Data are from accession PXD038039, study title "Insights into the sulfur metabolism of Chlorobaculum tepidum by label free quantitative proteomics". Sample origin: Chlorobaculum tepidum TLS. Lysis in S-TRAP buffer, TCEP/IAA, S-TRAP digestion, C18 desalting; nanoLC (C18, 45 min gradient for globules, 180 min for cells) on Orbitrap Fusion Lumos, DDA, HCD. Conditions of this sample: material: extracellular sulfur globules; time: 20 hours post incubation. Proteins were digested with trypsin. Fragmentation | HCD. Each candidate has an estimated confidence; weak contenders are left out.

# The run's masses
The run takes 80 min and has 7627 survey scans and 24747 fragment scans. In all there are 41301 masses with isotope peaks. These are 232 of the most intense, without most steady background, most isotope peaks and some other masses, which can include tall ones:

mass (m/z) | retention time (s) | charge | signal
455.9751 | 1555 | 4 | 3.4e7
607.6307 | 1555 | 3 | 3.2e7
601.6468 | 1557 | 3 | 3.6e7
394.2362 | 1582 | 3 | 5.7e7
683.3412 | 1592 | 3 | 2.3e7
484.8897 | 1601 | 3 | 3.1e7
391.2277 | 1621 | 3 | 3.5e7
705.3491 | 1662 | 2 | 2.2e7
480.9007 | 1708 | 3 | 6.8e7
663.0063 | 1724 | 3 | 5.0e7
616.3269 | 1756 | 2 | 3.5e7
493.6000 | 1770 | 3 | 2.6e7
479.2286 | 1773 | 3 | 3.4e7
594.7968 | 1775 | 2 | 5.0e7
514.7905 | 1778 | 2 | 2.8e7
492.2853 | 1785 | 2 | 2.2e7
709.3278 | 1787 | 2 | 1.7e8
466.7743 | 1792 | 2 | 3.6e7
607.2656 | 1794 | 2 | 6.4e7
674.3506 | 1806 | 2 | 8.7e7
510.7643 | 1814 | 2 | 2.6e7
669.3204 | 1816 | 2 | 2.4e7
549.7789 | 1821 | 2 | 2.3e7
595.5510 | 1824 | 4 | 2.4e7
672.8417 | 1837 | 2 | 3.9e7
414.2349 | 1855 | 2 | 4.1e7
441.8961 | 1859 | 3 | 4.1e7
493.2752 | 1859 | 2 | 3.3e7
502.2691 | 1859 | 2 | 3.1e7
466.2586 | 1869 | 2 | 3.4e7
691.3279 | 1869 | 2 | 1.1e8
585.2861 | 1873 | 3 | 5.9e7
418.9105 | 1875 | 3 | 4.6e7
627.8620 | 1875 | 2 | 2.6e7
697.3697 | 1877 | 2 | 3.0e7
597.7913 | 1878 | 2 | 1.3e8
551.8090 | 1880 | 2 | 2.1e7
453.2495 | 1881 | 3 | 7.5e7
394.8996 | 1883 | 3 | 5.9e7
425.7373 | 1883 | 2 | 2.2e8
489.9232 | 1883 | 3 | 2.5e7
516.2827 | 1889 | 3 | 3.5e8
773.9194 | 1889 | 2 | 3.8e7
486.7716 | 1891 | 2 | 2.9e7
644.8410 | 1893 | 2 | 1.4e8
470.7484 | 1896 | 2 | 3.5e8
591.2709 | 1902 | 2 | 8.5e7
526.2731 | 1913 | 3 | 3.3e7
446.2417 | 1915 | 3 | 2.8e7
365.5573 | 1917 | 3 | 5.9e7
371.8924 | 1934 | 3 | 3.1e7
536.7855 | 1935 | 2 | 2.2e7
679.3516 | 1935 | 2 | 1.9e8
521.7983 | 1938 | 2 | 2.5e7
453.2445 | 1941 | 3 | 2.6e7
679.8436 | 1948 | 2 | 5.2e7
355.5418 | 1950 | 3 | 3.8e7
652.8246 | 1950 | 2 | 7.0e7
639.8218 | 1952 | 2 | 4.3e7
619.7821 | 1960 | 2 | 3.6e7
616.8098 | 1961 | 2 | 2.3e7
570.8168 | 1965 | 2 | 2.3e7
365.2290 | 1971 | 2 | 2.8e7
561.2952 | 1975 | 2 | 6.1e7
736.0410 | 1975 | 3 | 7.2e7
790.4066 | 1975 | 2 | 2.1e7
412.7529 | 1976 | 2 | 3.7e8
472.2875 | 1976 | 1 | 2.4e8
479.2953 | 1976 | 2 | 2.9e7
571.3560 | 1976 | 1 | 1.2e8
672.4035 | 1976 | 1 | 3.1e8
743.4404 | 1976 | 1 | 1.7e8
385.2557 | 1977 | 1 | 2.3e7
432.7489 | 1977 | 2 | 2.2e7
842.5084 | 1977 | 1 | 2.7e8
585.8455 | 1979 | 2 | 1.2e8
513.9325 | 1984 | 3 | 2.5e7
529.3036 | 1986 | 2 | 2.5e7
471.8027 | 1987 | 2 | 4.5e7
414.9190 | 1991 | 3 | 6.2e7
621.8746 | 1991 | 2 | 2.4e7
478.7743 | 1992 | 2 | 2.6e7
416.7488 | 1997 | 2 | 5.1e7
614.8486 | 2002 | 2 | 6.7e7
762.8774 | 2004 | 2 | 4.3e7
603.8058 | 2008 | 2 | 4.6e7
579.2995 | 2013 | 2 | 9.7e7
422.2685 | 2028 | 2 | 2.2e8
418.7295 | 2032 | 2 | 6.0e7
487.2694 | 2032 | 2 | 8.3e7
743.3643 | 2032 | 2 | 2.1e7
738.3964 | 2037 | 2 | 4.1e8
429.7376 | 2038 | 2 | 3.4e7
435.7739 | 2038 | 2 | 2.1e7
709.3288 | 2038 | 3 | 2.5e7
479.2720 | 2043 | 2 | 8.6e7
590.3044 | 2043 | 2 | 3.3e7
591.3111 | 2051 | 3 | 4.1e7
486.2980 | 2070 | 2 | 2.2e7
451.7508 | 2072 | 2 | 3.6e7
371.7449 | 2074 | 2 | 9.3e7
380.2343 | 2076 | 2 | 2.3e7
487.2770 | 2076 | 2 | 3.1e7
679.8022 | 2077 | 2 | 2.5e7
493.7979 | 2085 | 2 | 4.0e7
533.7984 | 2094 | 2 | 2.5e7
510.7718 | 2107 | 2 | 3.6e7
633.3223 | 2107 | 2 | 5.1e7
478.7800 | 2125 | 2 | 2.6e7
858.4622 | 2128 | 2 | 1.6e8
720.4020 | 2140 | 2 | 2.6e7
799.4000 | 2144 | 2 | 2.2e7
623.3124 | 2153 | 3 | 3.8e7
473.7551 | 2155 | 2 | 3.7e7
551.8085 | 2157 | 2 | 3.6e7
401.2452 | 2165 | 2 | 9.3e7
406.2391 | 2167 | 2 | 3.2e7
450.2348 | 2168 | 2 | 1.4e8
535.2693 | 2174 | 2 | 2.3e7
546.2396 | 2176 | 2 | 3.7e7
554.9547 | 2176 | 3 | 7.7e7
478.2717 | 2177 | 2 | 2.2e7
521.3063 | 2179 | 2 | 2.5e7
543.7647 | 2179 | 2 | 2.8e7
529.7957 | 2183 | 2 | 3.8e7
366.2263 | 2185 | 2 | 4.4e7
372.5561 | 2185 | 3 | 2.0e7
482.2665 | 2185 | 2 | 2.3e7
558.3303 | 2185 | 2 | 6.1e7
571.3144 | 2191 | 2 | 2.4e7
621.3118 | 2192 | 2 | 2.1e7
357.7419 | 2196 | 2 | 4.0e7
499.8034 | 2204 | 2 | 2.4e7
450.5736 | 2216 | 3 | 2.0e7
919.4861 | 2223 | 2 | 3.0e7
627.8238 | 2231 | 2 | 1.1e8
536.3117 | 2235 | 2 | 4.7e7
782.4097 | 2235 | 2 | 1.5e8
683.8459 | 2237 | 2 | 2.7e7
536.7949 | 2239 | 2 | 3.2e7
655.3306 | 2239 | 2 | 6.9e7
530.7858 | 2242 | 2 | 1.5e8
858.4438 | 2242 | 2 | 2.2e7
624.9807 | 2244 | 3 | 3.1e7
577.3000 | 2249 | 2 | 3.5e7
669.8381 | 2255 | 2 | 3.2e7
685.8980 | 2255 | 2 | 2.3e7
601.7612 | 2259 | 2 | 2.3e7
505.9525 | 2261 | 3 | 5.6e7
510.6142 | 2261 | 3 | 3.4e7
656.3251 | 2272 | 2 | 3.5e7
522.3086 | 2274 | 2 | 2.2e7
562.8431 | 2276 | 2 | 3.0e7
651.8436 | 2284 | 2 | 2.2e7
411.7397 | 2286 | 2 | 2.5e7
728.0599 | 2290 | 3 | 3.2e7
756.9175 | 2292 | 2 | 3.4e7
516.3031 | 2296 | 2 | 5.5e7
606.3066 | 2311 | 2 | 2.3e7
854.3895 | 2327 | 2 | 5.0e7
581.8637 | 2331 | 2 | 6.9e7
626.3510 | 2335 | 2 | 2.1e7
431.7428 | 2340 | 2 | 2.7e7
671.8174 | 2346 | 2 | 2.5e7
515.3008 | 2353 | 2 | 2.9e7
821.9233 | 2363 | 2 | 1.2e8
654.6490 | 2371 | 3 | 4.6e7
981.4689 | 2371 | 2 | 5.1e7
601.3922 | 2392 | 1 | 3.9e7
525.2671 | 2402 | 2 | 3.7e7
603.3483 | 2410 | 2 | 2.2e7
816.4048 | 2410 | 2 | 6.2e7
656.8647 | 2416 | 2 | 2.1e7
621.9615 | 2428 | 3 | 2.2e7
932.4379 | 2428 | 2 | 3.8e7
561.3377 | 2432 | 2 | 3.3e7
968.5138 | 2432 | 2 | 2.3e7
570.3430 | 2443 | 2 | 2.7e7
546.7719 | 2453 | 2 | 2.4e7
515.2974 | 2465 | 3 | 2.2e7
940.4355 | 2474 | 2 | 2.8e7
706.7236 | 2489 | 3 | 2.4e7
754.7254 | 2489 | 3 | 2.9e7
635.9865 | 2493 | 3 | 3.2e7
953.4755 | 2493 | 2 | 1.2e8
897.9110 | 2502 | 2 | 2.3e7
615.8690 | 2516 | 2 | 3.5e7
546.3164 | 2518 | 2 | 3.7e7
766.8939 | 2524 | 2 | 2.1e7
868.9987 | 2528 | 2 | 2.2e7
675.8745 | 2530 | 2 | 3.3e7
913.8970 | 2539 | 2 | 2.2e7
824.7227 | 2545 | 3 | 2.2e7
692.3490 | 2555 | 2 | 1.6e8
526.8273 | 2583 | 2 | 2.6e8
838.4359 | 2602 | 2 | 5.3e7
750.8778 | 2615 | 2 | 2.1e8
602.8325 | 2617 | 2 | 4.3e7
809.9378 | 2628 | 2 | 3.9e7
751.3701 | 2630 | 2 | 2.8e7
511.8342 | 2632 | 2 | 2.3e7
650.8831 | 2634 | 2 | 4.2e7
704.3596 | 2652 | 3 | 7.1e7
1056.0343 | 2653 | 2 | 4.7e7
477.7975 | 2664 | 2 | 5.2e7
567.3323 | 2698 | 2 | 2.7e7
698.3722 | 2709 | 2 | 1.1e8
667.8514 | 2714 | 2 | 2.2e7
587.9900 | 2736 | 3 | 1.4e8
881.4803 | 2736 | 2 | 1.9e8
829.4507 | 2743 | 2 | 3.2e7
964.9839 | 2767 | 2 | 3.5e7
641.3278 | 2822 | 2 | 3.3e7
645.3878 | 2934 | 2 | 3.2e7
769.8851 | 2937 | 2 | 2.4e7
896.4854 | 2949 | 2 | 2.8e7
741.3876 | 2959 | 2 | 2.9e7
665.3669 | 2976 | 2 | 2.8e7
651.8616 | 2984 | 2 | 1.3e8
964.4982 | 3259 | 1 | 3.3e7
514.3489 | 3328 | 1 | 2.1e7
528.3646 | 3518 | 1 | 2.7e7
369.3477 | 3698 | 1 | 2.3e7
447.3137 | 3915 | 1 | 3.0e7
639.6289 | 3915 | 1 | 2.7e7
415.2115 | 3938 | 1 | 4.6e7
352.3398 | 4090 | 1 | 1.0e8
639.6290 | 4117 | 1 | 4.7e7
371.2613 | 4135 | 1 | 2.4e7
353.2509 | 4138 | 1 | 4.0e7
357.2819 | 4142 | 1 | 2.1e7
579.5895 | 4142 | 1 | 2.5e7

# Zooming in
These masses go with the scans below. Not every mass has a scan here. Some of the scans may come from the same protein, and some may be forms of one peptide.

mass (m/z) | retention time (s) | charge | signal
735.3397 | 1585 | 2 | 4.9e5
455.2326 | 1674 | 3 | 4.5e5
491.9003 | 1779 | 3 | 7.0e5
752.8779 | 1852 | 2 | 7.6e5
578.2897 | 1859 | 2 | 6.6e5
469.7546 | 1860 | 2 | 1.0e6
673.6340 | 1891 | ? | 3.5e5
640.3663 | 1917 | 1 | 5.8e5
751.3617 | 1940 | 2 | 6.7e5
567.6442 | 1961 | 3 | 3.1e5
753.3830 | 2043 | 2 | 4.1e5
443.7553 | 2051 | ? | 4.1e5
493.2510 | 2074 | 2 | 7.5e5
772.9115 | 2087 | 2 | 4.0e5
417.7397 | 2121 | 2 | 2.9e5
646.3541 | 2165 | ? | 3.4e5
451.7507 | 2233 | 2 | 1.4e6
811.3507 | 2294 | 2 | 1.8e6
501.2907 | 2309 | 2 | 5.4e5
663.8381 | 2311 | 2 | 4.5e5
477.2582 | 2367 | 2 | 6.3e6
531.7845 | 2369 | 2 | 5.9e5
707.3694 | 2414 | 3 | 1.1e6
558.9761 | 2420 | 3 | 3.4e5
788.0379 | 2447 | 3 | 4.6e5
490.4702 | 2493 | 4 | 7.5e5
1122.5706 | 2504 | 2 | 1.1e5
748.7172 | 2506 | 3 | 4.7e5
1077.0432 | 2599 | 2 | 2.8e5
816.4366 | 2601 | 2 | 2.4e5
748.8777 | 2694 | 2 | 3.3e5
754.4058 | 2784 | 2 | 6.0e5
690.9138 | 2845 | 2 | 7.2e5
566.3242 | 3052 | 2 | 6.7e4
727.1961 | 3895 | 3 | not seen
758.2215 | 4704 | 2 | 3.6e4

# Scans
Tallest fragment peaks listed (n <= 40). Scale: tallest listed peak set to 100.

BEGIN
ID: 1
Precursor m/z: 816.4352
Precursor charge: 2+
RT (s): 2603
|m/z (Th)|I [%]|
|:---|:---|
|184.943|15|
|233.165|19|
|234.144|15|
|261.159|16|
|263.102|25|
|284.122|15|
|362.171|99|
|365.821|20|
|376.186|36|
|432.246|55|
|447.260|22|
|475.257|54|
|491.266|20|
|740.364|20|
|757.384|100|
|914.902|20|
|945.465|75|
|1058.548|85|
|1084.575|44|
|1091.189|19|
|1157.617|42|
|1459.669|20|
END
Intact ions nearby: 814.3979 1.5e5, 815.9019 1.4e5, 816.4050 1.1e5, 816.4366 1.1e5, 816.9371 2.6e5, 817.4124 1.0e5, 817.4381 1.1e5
Fragment ions: 757.384 is y(7), 362.171 is b(3), 1058.548 is y(10), 945.465 is y(9), 432.246 is y(4), 475.257 is b(4), 1157.617 is y(11), 376.186 is DFI internal, 263.102 is DF internal, 447.260 is a(4), 740.364 is y(7)-NH3, 233.165 is FI-CO internal, 261.159 is FI internal, 234.144 is y(2)
Best candidate: VDFIVLSTPNNPTSK
Probability correct: 99%
Alternative assignments: none found

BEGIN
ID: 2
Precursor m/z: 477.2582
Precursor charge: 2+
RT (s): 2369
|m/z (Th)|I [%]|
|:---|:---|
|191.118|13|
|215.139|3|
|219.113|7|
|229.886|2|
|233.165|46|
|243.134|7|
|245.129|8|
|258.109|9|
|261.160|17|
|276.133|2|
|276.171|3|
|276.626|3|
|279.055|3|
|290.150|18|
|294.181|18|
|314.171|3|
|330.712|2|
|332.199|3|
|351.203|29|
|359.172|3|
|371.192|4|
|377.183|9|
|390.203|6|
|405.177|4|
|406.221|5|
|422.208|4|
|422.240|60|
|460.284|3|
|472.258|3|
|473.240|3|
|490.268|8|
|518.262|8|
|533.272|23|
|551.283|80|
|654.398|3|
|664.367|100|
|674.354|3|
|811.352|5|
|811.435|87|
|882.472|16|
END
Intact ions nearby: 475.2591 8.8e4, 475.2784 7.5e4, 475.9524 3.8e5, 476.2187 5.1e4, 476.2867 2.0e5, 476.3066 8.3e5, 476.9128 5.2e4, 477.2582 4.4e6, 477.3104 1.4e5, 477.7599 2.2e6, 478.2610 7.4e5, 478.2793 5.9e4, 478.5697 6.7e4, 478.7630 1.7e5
Fragment ions: 664.367 is y(6), 811.435 is y(7), 551.283 is y(5), 422.240 is y(4), 233.165 is FL-CO internal, 351.203 is y(3), 533.272 is y(5)-H2O, 290.150 is b(3), 294.181 is y(2), 261.160 is FL internal, 882.472 is y(8), 191.118 is AF-CO internal, 258.109 is EAG internal, 243.134 is LE internal, 219.113 is AF internal, 390.203 is FLE internal, 406.221 is y(7)++, 371.192 is LEAG internal, 405.177 is EAGF internal, 314.171 is LEA internal, 276.171 is y(2)-H2O, 332.199 is AFL internal, 215.139 is LE-CO internal, 276.133 is AGF internal
Best candidate: AAFLEAGFK
Probability correct: 99%
Alternative assignments: none found

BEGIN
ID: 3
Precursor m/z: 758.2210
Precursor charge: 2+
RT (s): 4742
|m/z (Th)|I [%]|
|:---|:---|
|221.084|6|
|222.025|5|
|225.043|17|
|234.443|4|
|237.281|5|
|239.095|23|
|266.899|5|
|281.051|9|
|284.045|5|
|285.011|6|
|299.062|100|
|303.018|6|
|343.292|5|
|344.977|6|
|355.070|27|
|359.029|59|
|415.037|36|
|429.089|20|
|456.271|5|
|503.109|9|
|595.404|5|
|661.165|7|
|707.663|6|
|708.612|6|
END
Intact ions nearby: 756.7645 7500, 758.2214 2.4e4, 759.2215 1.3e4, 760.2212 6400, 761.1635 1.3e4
Fragment ions: no assignments
Best candidate: no confident match

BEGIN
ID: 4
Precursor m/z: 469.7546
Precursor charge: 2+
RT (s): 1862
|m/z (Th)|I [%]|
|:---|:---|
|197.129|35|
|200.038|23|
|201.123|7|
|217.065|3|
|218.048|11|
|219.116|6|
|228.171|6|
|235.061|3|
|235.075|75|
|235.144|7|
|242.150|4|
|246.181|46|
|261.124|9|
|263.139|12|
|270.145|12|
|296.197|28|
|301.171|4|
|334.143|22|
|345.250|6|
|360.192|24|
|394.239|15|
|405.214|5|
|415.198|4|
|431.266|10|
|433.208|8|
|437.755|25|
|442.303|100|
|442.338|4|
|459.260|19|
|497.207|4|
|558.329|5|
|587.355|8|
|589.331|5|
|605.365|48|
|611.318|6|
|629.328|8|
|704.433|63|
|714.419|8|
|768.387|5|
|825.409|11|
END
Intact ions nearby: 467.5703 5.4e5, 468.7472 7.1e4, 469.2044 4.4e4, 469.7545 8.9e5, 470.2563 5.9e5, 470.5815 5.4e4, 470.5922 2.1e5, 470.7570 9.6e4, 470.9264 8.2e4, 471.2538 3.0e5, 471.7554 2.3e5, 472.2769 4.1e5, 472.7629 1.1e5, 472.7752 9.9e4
Fragment ions: 442.303 is y(4), 235.075 is b(2), 704.433 is y(6), 605.365 is y(5), 246.181 is y(2), 197.129 is PV internal, 296.197 is PVV internal, 437.755 is prec-CH4SO++, 360.192 is VYP internal, 334.143 is b(3), 459.260 is VYPV internal, 263.139 is VY internal, 270.145 is b(3)-CH4SO, 261.124 is YP internal, 433.208 is b(4)-CH4SO, 629.328 is b(6)-CH4SO, 235.144 is VY-CO internal, 345.250 is y(3), 228.171 is y(2)-H2O, 497.207 is b(4), 217.065 is b(2)-H2O
Best candidate: SM[Oxidation]VYPVVK
Probability correct: 99%
Alternative assignments: none found

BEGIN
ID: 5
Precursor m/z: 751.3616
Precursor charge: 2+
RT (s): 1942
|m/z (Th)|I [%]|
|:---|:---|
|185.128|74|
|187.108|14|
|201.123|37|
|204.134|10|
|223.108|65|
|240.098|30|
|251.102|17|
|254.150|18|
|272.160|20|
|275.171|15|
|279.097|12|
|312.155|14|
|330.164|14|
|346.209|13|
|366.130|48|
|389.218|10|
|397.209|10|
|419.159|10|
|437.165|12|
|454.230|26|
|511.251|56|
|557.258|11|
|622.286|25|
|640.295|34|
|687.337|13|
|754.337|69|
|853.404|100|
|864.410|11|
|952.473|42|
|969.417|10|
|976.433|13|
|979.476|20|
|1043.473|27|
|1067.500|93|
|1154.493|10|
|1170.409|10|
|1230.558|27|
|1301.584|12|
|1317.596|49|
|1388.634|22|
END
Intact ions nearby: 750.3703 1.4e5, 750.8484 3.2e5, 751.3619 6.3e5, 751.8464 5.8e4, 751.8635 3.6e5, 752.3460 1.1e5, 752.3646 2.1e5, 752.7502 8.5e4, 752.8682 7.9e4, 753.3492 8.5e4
Fragment ions: no assignments
Best candidate: unidentified

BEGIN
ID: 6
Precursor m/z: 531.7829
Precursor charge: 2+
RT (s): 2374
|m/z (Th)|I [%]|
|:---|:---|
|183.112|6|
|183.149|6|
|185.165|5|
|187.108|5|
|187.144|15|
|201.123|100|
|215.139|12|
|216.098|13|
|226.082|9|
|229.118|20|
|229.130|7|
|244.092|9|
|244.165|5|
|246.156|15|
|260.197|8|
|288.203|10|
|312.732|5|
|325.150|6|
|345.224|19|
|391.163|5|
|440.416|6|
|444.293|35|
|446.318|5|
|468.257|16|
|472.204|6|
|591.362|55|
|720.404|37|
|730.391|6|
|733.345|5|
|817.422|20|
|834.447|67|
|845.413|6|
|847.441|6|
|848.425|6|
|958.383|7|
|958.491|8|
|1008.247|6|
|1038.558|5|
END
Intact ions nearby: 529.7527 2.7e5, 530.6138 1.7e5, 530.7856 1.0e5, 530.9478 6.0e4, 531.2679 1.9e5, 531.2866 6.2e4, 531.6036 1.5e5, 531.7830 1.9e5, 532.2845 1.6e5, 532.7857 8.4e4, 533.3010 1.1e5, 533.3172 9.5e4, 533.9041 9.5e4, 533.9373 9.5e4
Fragment ions: 201.123 is a(2), 834.447 is y(7), 591.362 is y(5), 720.404 is y(6), 444.293 is y(4), 229.118 is b(2), 345.224 is y(3), 246.156 is y(2), 216.098 is NE-CO internal, 244.092 is NE internal, 226.082 is NE-H2O internal, 229.130 is y(2)-NH3, 325.150 is b(3)-H2O, 472.204 is b(4), 391.163 is NEF internal
Best candidate: DLNEFVVAR
Probability correct: 99%
Alternative assignments: none found

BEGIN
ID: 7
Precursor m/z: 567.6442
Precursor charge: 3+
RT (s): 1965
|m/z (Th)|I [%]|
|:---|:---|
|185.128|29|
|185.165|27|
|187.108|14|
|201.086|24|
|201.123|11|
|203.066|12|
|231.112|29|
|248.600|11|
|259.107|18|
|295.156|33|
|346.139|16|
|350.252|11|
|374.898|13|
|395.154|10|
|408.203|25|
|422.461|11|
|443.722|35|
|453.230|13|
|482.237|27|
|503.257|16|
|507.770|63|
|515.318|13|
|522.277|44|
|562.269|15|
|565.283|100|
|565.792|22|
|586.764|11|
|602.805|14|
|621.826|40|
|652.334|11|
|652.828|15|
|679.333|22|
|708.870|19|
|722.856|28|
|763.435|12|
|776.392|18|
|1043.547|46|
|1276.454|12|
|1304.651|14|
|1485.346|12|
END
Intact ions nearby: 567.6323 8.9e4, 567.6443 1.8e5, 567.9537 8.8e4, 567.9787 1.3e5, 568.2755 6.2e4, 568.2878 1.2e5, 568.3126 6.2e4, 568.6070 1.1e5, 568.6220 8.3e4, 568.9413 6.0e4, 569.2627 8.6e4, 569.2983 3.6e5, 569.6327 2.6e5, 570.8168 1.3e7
Fragment ions: 1043.547 is y(9), 522.277 is y(9)++, 185.128 is b(2), 565.792 is y(10)++, 776.392 is y(6), 652.828 is y(12)++, 1304.651 is y(12)
Best candidate: AIIVSSSPGLQTDEKR
Probability correct: 90%
Alternative assignments: none found

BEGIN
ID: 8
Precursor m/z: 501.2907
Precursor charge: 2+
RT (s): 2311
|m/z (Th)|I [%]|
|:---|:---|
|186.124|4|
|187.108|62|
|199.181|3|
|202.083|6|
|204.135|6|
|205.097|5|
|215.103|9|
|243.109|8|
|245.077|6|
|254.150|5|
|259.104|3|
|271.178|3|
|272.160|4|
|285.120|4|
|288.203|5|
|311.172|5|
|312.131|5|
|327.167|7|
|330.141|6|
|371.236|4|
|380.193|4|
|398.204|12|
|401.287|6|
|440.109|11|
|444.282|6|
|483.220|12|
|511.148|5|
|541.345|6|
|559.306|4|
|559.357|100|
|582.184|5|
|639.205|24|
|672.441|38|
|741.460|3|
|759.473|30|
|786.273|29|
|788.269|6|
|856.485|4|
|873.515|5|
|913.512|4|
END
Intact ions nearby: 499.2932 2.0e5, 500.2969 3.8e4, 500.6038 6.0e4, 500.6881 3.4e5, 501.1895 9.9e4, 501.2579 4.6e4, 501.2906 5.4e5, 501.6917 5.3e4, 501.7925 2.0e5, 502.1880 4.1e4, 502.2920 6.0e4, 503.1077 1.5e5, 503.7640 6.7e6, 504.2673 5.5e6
Fragment ions: 559.357 is y(5), 672.441 is y(6), 759.473 is y(7), 483.220 is b(6)-NH3, 243.109 is b(3), 202.083 is NS internal, 401.287 is y(3), 541.345 is y(5)-H2O, 330.141 is b(4), 254.150 is LGT-H2O internal, 312.131 is b(4)-H2O, 288.203 is y(2), 873.515 is y(8), 371.236 is y(7)-H2O++, 272.160 is LGT internal, 913.512 is y(9)-NH3, 856.485 is y(8)-NH3, 271.178 is y(2)-NH3, 259.104 is GNS internal, 741.460 is y(7)-H2O
Best candidate: AGNSLGTLLR
Probability correct: 99%
Alternative assignments: none found

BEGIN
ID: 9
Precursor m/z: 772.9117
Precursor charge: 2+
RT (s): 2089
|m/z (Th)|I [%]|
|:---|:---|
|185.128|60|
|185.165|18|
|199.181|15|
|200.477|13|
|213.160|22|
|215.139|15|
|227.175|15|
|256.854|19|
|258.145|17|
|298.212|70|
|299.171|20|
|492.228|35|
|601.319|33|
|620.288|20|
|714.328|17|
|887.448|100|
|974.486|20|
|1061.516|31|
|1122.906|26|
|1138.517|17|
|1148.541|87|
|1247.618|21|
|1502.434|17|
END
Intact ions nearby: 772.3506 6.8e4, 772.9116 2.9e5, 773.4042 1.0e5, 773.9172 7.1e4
Compared with scan 7, the neutral mass is about 156.10 Da lighter. The peaks in common include scan 7's b(2). Moved by the same mass: scan 7's y(6) to 620.288 (y(5) here), y(9) to 887.448 (y(8) here), y(12) to 1148.541 (y(11) here).
Fragment ions: 887.448 is y(8), 1148.541 is y(11), 298.212 is b(3), 185.128 is b(2), 492.228 is y(4), 1061.516 is y(10), 213.160 is IV internal, 1247.618 is y(12), 620.288 is y(5), 299.171 is GLQ internal, 974.486 is y(9), 185.165 is IV-CO internal, 258.145 is y(2)-H2O, 227.175 is II internal, 199.181 is II-CO internal
Best candidate: AIIVSSSPGLQTDEK
Probability correct: 99%
Alternative assignments: none found

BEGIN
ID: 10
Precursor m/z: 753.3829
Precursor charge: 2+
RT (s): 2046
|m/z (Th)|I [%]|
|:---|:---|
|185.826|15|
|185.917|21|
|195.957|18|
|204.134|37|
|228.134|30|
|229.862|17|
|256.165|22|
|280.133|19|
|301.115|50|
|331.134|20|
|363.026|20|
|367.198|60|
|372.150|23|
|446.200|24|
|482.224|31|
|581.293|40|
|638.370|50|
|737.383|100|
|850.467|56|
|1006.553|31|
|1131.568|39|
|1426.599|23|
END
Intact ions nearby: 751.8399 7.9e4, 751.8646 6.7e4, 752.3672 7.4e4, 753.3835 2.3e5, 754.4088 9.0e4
Fragment ions: no assignments
Best candidate: unknown

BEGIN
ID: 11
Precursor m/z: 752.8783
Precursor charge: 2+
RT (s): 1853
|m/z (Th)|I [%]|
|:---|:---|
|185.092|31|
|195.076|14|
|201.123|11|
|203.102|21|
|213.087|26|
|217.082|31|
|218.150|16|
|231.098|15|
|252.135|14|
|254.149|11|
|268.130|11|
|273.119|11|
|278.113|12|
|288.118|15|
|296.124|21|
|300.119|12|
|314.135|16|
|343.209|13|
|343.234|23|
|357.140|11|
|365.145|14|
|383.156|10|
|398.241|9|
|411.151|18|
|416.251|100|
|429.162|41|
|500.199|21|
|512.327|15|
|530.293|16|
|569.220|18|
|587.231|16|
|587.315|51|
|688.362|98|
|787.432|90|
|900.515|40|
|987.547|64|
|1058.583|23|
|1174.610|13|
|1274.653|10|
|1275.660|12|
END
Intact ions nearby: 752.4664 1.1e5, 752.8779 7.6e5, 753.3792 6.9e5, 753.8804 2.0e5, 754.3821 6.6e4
Fragment ions: 416.251 is y(4), 688.362 is y(7), 787.432 is y(8), 987.547 is y(10), 587.315 is y(6), 429.162 is b(4)-H2O, 900.515 is y(9), 217.082 is TD internal, 213.087 is b(2)-H2O, 1058.583 is y(11), 500.199 is b(5)-H2O, 203.102 is a(2), 314.135 is b(3)-H2O, 530.293 is y(5), 587.231 is b(6)-H2O, 218.150 is y(2), 231.098 is b(2), 288.118 is TDA internal, 1275.660 is y(13) isotope, 273.119 is TGN internal, 201.123 is y(2)-NH3, 1274.653 is y(13), 398.241 is y(4)-H2O
Best candidate: ETTDASLVTGNPTAK
Probability correct: 99%
Alternative assignments: none found

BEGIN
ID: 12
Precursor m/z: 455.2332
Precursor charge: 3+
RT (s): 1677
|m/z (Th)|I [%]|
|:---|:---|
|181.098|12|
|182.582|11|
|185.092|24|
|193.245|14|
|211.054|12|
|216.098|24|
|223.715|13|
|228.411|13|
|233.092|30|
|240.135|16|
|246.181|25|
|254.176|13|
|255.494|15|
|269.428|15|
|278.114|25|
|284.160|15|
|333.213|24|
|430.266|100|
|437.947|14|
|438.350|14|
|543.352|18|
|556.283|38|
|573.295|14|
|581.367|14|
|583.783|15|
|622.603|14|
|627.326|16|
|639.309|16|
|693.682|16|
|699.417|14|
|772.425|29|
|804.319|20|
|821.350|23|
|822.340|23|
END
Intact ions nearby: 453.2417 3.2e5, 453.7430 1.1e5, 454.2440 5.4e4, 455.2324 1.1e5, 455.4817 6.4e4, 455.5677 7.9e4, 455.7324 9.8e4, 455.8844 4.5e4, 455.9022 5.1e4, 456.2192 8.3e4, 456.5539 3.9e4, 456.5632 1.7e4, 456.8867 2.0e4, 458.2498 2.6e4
Fragment ions: 430.266 is y(4), 772.425 is y(7), 246.181 is y(2), 278.114 is b(2), 333.213 is y(3), 821.350 is b(7), 804.319 is b(7)-NH3, 543.352 is y(5), 284.160 is PSV internal
Best candidate: YNEGKNDIPSVK
Probability correct: 99%
Alternative assignments: none found

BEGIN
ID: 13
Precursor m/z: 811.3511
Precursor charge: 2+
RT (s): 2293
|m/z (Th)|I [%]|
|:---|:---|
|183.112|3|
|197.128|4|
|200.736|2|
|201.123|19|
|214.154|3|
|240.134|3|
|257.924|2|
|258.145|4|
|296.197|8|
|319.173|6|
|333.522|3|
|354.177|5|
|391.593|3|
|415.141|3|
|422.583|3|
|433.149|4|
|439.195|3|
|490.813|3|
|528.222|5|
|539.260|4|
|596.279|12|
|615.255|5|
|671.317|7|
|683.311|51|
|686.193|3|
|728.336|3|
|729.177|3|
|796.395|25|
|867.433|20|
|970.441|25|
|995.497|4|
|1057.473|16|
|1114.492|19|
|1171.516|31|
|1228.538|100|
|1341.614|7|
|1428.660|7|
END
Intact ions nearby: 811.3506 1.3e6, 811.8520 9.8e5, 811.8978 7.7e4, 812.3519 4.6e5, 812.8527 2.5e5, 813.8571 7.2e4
Fragment ions: no assignments
Best candidate: unidentified

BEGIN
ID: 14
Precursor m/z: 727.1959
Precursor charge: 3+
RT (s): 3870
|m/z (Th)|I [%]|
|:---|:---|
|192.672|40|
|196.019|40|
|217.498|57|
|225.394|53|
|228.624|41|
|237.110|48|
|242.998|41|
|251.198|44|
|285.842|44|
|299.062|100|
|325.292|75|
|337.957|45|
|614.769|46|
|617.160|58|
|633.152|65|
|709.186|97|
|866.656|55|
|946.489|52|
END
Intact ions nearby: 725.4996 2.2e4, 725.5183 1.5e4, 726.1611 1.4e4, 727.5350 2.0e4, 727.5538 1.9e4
Fragment ions: no assignments
Best candidate: none found

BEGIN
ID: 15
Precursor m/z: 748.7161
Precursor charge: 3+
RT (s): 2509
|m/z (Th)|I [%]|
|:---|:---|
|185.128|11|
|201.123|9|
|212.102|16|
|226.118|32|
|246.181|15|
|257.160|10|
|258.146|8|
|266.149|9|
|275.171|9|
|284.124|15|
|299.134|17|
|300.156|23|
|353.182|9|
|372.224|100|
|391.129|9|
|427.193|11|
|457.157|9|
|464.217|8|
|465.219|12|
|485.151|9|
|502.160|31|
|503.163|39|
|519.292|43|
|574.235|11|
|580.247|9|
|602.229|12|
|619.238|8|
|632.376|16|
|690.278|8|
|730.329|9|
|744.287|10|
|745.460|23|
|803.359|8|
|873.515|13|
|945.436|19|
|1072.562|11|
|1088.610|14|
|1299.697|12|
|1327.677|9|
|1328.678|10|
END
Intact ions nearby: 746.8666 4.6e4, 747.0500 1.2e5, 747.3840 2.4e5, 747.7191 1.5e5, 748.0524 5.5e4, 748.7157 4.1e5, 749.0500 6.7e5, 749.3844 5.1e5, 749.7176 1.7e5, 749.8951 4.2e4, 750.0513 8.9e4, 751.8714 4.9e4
Fragment ions: 372.224 is y(3), 519.292 is y(4), 226.118 is PQ internal, 745.460 is y(6), 300.156 is b(3), 945.436 is b(9), 299.134 is PNS internal, 212.102 is PN internal, 632.376 is y(5), 1088.610 is y(9), 873.515 is y(7), 1299.697 is y(11), 427.193 is PNSQ internal, 185.128 is b(2), 257.160 is y(2)-H2O, 391.129 is M[Oxidation]NE internal, 275.171 is y(2), 803.359 is b(7), 258.146 is y(2)-NH3
Best candidate: AIDIM[Oxidation]NEAAPNSQQLLFPQK
Probability correct: 99%
Alternative assignments: none found

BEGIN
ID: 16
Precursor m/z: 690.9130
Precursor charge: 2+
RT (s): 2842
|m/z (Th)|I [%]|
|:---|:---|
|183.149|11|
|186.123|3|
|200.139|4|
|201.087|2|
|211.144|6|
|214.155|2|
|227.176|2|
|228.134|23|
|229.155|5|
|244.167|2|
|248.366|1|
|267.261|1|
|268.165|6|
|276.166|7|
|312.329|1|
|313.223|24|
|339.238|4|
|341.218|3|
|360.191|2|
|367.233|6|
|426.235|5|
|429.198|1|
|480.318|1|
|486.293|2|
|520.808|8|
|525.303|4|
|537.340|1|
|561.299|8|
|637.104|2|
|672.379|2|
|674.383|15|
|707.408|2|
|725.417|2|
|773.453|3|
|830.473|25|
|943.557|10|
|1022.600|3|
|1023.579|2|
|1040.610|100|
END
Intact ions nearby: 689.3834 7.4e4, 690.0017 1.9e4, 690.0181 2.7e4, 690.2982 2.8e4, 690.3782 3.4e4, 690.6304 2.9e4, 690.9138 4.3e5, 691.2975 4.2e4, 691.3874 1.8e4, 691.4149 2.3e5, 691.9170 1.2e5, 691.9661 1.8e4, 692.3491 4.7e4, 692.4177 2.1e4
Fragment ions: 183.149 is a(2), 367.233 is b(4), 211.144 is b(2), 268.165 is b(3), 339.238 is a(4), 480.318 is b(5)
Best candidate: LPGVIIEIENKR
Probability correct: 30%
Alternative assignments: none found

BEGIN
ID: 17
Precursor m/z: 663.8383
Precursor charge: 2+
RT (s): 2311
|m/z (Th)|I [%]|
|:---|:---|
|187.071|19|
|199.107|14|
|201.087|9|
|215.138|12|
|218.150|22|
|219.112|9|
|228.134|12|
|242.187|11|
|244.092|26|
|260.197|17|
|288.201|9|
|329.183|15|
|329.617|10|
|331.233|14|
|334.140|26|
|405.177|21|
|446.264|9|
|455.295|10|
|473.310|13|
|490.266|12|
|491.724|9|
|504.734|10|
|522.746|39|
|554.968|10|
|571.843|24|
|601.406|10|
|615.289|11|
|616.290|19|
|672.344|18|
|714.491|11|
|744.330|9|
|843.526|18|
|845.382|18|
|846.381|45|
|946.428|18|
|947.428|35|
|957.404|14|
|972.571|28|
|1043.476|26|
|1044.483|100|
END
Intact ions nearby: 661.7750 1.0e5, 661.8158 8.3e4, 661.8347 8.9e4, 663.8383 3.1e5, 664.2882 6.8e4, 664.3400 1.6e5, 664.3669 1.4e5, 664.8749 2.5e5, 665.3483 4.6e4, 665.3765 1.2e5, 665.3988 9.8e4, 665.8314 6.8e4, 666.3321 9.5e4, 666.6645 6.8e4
Fragment ions: 1043.476 is y(8), 845.382 is y(6), 946.428 is y(7), 615.289 is y(4), 744.330 is y(5)
Best candidate: GLLPTTEYYNR
Probability correct: 90%
Alternative assignments: none found

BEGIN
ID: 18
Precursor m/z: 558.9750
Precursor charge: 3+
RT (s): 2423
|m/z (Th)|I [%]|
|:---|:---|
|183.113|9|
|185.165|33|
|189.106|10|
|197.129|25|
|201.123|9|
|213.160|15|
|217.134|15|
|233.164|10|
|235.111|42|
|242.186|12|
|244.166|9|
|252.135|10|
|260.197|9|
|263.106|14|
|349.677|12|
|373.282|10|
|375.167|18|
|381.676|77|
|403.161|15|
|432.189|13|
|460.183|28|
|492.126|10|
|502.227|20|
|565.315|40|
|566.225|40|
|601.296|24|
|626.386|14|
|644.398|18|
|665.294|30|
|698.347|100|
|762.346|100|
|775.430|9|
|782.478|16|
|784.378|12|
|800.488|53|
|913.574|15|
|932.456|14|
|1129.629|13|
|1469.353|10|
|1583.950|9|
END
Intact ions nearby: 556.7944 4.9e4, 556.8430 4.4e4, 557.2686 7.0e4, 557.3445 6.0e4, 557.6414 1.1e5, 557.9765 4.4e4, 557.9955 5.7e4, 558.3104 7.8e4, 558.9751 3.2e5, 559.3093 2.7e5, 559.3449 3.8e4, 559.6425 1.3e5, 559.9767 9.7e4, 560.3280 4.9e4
Fragment ions: 698.347 is y(6)-CH4SO, 762.346 is y(6), 381.676 is y(6)++, 800.488 is b(8), 566.225 is y(4), 665.294 is y(5), 197.129 is PV internal, 601.296 is y(11)-H2O++, 502.227 is y(4)-CH4SO, 644.398 is b(6), 782.478 is b(8)-H2O, 913.574 is b(9), 932.456 is y(8), 626.386 is b(6)-H2O, 349.677 is y(6)-CH4SO++, 242.186 is b(2), 201.123 is IS internal, 183.113 is IS-H2O internal
Best candidate: KITISTVGLPVEM[Oxidation]DR
Probability correct: 99%
Alternative assignments: none found

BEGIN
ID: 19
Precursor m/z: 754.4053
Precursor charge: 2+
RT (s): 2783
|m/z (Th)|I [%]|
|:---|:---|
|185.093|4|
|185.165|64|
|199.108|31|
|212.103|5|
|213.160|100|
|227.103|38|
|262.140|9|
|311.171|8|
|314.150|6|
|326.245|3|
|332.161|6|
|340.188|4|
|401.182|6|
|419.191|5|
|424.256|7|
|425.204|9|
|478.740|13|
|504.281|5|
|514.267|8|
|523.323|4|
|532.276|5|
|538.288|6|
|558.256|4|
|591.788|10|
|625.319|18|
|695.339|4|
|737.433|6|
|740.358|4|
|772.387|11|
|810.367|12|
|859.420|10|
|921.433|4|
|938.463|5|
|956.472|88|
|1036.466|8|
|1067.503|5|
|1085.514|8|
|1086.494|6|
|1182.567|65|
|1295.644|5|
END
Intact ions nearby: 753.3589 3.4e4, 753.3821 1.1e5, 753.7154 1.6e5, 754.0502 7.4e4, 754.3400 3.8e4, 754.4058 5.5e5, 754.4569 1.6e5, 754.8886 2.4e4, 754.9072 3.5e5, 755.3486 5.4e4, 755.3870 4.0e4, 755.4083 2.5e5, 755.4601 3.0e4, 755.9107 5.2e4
Fragment ions: 213.160 is b(2), 956.472 is y(8), 1182.567 is y(10), 185.165 is a(2), 227.103 is PE internal, 199.108 is PE-CO internal, 625.319 is y(5), 478.740 is y(8)++, 772.387 is y(6), 859.420 is y(7), 591.788 is y(10)++, 425.204 is y(3), 262.140 is y(2), 1085.514 is y(9), 332.161 is PSF internal, 314.150 is PSF-H2O internal, 538.288 is y(4), 419.191 is PSFS internal, 938.463 is y(8)-H2O, 1295.644 is y(11), 532.276 is PSFSL internal, 1067.503 is y(9)-H2O, 558.256 is PEPSF internal, 695.339 is PSFSLY internal, 340.188 is IPE internal, 185.093 is PS internal, 326.245 is b(3)
Best candidate: VLIPEPSFSLYDK
Probability correct: 99%
Alternative assignments: none found

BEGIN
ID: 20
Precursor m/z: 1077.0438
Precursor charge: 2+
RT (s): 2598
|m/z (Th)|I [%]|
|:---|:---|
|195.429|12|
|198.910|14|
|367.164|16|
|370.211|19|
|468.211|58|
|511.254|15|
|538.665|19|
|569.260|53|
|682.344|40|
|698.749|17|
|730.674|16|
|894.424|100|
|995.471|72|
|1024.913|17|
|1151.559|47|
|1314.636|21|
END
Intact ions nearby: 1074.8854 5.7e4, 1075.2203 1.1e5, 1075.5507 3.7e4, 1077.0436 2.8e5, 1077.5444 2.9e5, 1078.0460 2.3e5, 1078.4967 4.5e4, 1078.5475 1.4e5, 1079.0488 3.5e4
Fragment ions: 894.424 is y(8), 995.471 is y(9), 468.211 is y(4), 569.260 is y(5), 1151.559 is y(11), 682.344 is y(6), 367.164 is y(3)
Best candidate: VALGGAQELYGVTPDLTTM[Dioxidation]GK
Probability correct: 35%
Alternative assignments: none found

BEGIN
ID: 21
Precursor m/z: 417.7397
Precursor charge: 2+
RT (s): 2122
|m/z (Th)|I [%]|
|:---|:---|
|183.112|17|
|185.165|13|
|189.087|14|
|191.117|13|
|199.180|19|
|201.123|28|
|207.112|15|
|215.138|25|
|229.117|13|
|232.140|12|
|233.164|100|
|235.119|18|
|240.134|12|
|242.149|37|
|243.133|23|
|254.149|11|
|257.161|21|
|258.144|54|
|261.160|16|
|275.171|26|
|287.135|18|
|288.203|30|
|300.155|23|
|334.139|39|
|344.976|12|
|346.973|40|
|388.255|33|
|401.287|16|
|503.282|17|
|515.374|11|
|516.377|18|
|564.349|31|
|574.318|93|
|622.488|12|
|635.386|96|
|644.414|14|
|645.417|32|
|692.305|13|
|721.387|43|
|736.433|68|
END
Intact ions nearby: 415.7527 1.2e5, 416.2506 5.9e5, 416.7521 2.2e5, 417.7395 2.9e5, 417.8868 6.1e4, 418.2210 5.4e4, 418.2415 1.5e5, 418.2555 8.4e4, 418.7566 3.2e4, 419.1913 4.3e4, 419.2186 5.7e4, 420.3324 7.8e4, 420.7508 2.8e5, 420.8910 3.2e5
Fragment ions: 233.164 is a(2), 574.318 is y(5), 258.144 is y(2)-NH3, 721.387 is y(6), 334.139 is FAD internal, 388.255 is y(3), 275.171 is y(2), 300.155 is ADL internal, 257.161 is y(2)-H2O, 503.282 is y(4), 261.160 is b(2)
Best candidate: LFADLQK
Probability correct: 99%
Alternative assignments: none found

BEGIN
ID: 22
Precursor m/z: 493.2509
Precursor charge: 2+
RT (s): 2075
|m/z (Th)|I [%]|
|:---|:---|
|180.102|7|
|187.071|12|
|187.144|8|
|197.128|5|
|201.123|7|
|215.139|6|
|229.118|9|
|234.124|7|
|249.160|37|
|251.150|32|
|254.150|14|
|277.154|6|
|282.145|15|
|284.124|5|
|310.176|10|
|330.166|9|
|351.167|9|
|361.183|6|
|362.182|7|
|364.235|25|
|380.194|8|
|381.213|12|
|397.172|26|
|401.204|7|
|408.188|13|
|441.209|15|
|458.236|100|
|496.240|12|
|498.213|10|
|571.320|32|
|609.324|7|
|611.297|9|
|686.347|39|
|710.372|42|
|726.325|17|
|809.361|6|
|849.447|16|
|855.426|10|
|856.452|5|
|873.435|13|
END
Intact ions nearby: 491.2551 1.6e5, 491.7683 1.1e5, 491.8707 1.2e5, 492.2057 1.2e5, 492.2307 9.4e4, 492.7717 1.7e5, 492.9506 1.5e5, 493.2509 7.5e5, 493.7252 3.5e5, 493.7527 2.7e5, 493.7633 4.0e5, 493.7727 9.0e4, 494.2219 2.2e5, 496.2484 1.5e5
Fragment ions: 458.236 is y(4), 686.347 is y(6), 571.320 is y(5), 397.172 is b(4)-H2O, 282.145 is b(3)-H2O, 441.209 is y(4)-NH3, 187.071 is b(2), 229.118 is ID internal, 201.123 is ID-CO internal, 361.183 is y(3), 856.452 is y(8), 284.124 is PGE internal
Best candidate: EGIDLPGER
Probability correct: 99%
Alternative assignments: none found
Likely also present: LYTIDAYK (2+, m/z 493.76): 277.154 is b(2), 310.176 is y(2), 381.213 is y(3), 496.240 is y(4), 609.324 is y(5), 710.372 is y(6), 873.435 is y(7)

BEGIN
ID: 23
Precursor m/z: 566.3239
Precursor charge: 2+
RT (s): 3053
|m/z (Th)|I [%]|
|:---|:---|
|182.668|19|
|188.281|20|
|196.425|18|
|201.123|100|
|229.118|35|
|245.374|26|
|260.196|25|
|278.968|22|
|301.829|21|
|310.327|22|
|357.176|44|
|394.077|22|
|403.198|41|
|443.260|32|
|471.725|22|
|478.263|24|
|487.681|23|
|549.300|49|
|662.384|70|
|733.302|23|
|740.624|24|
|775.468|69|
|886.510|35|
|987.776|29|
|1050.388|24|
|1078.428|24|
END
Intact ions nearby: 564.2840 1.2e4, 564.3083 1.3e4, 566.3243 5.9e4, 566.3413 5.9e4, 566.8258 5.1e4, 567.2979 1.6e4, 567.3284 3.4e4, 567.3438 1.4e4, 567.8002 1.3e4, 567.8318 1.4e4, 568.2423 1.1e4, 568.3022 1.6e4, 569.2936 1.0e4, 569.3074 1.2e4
Fragment ions: no assignments
Best candidate: no reliable match

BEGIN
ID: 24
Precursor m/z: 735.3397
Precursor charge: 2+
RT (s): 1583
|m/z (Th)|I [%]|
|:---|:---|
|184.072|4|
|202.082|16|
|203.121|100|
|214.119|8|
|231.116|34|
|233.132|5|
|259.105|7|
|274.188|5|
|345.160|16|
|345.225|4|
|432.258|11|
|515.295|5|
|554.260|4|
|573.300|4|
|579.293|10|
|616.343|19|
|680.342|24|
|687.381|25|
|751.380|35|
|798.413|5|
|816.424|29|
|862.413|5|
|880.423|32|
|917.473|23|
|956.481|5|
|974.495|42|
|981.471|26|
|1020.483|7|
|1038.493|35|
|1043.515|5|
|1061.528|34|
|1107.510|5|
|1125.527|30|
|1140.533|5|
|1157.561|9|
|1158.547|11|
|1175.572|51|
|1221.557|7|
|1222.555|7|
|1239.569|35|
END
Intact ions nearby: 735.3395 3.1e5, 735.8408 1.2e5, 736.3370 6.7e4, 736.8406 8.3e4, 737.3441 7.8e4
Fragment ions: 203.121 is a(2), 1175.572 is y(12)-CH4SO, 974.495 is y(10)-CH4SO, 1239.569 is y(12), 1038.493 is y(10), 751.380 is y(7), 231.116 is b(2), 1061.528 is y(11)-CH4SO, 880.423 is y(8), 1125.527 is y(11), 816.424 is y(8)-CH4SO, 981.471 is y(9), 687.381 is y(7)-CH4SO, 680.342 is y(6), 917.473 is y(9)-CH4SO, 616.343 is y(6)-CH4SO, 202.082 is NS internal, 345.160 is b(3), 432.258 is y(4), 579.293 is y(5), 214.119 is VN internal, 1020.483 is y(10)-H2O, 1222.555 is y(12)-H2O isotope, 1221.557 is y(12)-H2O, 259.105 is NSG internal, 274.188 is y(2), 1107.510 is y(11)-H2O, 515.295 is y(5)-CH4SO, 862.413 is y(8)-H2O, 345.225 is y(3), 184.072 is NS-H2O internal, 554.260 is y(11)-H2O++
Best candidate: MVNSGTEATM[Oxidation]SAVR
Probability correct: 99%
Alternative assignments: none found

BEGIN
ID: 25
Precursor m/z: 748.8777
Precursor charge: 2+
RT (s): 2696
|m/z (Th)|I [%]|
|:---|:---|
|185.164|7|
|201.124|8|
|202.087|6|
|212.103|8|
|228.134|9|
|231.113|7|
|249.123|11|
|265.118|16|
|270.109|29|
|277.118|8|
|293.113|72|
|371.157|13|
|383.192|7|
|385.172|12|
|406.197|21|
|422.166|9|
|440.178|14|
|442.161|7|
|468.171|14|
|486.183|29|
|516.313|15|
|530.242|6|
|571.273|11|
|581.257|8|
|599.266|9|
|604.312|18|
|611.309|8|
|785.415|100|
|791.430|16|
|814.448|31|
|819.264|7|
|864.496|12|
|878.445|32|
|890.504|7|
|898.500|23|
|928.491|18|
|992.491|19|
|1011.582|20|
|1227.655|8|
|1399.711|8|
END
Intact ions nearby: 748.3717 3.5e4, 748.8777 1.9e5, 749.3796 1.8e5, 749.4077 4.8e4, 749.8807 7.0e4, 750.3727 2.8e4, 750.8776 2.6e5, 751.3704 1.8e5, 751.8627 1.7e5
Fragment ions: 293.113 is b(2), 878.445 is y(8), 814.448 is y(8)-CH4SO, 406.197 is b(3), 992.491 is y(9), 928.491 is y(9)-CH4SO, 604.312 is y(6)-CH4SO, 265.118 is a(2)
Best candidate: YELVNPLGM[Oxidation]LM[Oxidation]GK
Probability correct: 90%
Alternative assignments: none found

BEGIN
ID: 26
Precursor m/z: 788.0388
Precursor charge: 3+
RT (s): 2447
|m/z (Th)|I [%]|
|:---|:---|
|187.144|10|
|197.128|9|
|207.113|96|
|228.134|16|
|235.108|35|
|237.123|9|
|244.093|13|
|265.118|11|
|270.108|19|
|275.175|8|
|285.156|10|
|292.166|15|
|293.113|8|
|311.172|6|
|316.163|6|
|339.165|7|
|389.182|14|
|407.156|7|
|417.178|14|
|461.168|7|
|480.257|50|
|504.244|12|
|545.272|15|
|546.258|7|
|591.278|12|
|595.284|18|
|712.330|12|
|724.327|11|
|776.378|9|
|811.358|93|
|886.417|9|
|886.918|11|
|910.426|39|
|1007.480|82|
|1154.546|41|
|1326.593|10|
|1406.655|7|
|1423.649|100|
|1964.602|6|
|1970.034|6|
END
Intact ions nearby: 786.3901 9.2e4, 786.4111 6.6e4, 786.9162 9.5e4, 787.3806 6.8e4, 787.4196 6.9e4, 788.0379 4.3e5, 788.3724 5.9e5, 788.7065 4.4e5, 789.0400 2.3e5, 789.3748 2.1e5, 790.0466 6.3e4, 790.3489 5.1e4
Fragment ions: 1423.649 is y(13), 207.113 is a(2), 811.358 is b(7), 1007.480 is y(9), 480.257 is y(4), 1154.546 is y(10), 910.426 is y(8), 235.108 is b(2), 270.108 is PGD internal, 595.284 is y(5), 228.134 is NL internal, 292.166 is YK internal, 417.178 is PGDF internal, 244.093 is EN internal, 712.330 is y(13)++, 591.278 is b(5), 504.244 is y(9)++, 886.918 is y(16)++ isotope, 265.118 is YE-CO internal, 724.327 is y(6), 285.156 is NLG internal, 1326.593 is y(12), 776.378 is b(14)++, 197.128 is PV internal, 886.417 is y(16)++, 293.113 is YE internal, 407.156 is YEN internal, 461.168 is b(4)-NH3, 316.163 is y(3)-NH3
Best candidate: AYENLGYKPGDFPVSEDFSAR
Probability correct: 99%
Alternative assignments: none found

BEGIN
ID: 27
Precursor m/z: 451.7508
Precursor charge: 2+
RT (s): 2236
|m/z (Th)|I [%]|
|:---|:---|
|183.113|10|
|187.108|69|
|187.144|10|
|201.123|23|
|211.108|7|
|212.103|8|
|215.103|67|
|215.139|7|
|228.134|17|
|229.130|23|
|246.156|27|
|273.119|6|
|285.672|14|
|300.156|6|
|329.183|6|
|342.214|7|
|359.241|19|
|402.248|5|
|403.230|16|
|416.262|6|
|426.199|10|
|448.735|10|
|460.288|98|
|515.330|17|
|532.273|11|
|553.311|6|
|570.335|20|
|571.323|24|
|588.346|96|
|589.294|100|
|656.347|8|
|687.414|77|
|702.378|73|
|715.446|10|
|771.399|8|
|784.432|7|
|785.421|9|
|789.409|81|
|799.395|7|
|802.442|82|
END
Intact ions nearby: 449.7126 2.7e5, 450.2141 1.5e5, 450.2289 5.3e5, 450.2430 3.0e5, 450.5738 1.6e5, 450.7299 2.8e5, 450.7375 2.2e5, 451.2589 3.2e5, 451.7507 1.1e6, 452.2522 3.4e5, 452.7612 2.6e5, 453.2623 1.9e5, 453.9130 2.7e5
Fragment ions: 589.294 is y(5), 789.409 is y(7), 702.378 is y(6), 201.123 is b(2), 403.230 is y(3), 532.273 is y(4), 183.113 is b(2)-H2O, 771.399 is y(7)-H2O, 300.156 is LGE internal, 273.119 is y(2)-NH3
Best candidate: LSLGELDR
Probability correct: 99%
Alternative assignments: none found

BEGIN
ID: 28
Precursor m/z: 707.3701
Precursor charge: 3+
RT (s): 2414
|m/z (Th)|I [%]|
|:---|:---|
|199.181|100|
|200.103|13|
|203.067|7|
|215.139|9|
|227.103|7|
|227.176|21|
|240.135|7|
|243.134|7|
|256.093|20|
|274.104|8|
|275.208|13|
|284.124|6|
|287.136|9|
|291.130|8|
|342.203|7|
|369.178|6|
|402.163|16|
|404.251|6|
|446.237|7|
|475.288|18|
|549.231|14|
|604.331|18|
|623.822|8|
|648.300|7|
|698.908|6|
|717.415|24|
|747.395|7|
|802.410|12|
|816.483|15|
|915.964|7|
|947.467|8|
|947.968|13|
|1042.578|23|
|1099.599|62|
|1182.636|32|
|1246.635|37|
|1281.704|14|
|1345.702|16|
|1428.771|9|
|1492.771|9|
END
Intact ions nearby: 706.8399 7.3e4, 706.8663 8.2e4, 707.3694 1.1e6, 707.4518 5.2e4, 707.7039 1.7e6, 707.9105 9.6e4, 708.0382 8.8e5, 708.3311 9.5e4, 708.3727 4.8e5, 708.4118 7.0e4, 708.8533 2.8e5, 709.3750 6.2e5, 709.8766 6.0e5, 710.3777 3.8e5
Fragment ions: 199.181 is a(2), 1099.599 is y(10), 1246.635 is y(11), 1182.636 is y(11)-CH4SO, 717.415 is y(6), 1042.578 is y(9), 227.176 is b(2), 256.093 is DSA-H2O internal, 475.288 is y(4), 604.331 is y(5), 402.163 is DSAQ internal, 1345.702 is y(12), 816.483 is y(7), 1281.704 is y(12)-CH4SO, 275.208 is y(2), 947.968 is y(17)++ isotope, 200.103 is AQ internal, 802.410 is y(14)-NH3++, 1492.771 is y(13), 1428.771 is y(13)-CH4SO, 215.139 is LE-CO internal, 287.136 is SAQ internal, 947.467 is y(17)++, 623.822 is y(11)++, 274.104 is DSA internal, 342.203 is b(3), 446.237 is AQFV internal, 243.134 is LE internal, 203.067 is DS internal, 227.103 is PE internal, 404.251 is y(3), 284.124 is GPE internal
Best candidate: IIDSAQFVM[Oxidation]GPEVLEAEKK
Probability correct: 99%
Alternative assignments: none found

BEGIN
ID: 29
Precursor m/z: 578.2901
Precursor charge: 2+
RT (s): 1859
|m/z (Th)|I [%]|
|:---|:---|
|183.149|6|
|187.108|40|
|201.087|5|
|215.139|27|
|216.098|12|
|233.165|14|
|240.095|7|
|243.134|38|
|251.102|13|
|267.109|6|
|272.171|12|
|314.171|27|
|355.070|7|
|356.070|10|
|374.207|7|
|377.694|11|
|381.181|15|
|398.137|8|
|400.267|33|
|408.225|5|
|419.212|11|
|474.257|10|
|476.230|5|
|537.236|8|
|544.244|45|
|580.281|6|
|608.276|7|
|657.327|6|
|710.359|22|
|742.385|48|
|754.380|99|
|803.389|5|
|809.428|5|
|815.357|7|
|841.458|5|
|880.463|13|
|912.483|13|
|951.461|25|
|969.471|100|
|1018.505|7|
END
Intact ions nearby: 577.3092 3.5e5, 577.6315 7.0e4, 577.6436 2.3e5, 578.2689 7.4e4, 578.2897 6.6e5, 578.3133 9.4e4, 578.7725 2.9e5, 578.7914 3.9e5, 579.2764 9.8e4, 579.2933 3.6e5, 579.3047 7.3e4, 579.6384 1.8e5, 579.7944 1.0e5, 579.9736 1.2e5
Fragment ions: 969.471 is y(9), 754.380 is y(6), 544.244 is y(4), 187.108 is b(2), 951.461 is y(9)-H2O, 381.181 is y(3), 216.098 is GGT internal, 419.212 is y(7)-H2O++, 377.694 is y(6)++, 398.137 is YM[Dioxidation]A internal, 537.236 is PIYM[Dioxidation] internal, 374.207 is PIY internal, 608.276 is PIYM[Dioxidation]A internal, 657.327 is y(5), 476.230 is y(9)-H2O++
Best candidate: SVGGTPIYM[Dioxidation]AK
Probability correct: 85%
Alternative assignments: none found

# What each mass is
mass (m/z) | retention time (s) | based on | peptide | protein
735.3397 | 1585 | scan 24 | MVNSGTEATM[Oxidation]SAVR | hemL
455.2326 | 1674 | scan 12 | YNEGKNDIPSVK | mrdA
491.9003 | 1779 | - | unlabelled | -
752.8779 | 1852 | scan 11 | ETTDASLVTGNPTAK | rlmN
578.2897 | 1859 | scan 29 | SVGGTPIYM[Dioxidation]AK | hemL
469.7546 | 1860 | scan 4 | SM[Oxidation]VYPVVK | mutL
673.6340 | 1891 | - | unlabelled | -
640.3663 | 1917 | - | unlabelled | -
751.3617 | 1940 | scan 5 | unlabelled | -
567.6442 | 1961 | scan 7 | AIIVSSSPGLQTDEKR | menH
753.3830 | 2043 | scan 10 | unlabelled | -
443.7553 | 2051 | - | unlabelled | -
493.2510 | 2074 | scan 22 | EGIDLPGER | mrdA
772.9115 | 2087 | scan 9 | AIIVSSSPGLQTDEK | menH
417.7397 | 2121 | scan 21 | LFADLQK | Pentapeptide repeat family protein (Q8KDK2)
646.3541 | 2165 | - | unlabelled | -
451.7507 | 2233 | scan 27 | LSLGELDR | mutL
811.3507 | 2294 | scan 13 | unlabelled | -
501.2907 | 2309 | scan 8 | AGNSLGTLLR | mutL
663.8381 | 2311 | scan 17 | GLLPTTEYYNR | mrdA
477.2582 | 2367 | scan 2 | AAFLEAGFK | hemL
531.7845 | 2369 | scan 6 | DLNEFVVAR | mrdA
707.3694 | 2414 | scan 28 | IIDSAQFVM[Oxidation]GPEVLEAEKK | DegT/DnrJ/EryC1/StrS family protein (Q8KCE5)
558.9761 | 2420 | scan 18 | KITISTVGLPVEM[Oxidation]DR | rlmN
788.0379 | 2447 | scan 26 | AYENLGYKPGDFPVSEDFSAR | DegT/DnrJ/EryC1/StrS family protein (Q8KCE5)
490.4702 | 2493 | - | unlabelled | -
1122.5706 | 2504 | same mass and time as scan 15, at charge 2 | AIDIM[Oxidation]NEAAPNSQQLLFPQK | mutL
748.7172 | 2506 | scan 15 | AIDIM[Oxidation]NEAAPNSQQLLFPQK | mutL
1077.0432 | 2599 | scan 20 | VALGGAQELYGVTPDLTTM[Dioxidation]GK (only a guess) | hemL, if the peptide is right
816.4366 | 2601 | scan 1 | VDFIVLSTPNNPTSK | hisC
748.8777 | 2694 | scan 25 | YELVNPLGM[Oxidation]LM[Oxidation]GK | mrdA
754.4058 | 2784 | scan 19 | VLIPEPSFSLYDK | hisC
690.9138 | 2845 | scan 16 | LPGVIIEIENKR (only a guess) | mrdA, if the peptide is right
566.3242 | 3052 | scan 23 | unlabelled | -
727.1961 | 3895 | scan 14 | unlabelled | -
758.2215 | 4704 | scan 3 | unlabelled | -

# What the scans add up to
- Scans 1 and 19: 2 peptides of Histidinol-phosphate aminotransferase (hisC, Q8KD01). These scans cover residues 100-112 and 146-160 of its 348 residues.
- Scans 2, 24 and 29: 3 peptides of Glutamate-1-semialdehyde 2,1-aminomutase (hemL, Q8KAQ7). These scans cover residues 31-41, 115-128 and 332-340 of its 431 residues. Scan 20 may belong here too.
- Scans 4, 8, 15 and 27: 4 peptides of DNA mismatch repair protein MutL (mutL, Q8KAX3). These scans cover residues 116-125, 315-322, 473-492 and 612-619 of its 624 residues.
- Scans 6, 12, 17, 22 and 25: 5 peptides of Penicillin-binding protein 2 (mrdA, Q8KEW6). These scans cover residues 120-128, 205-229, 400-408 and 410-420 of its 631 residues. Scan 16 may belong here too.
- Scans 7 and 9: 2 peptides of Putative 2-succinyl-6-hydroxy-2,4-cyclohexadiene-1-carboxylate synthase (menH, Q8KBE3). These scans cover residues 113-128 of its 275 residues.
- Scans 11 and 18: 2 peptides of Probable dual-specificity RNA methyltransferase RlmN (rlmN, Q8KD71). These scans cover residues 93-107 and 219-233 of its 374 residues.
- Scans 26 and 28: 2 peptides of DegT/DnrJ/EryC1/StrS family protein (CT1477, Q8KCE5). These scans cover residues 24-42 and 326-346 of its 371 residues.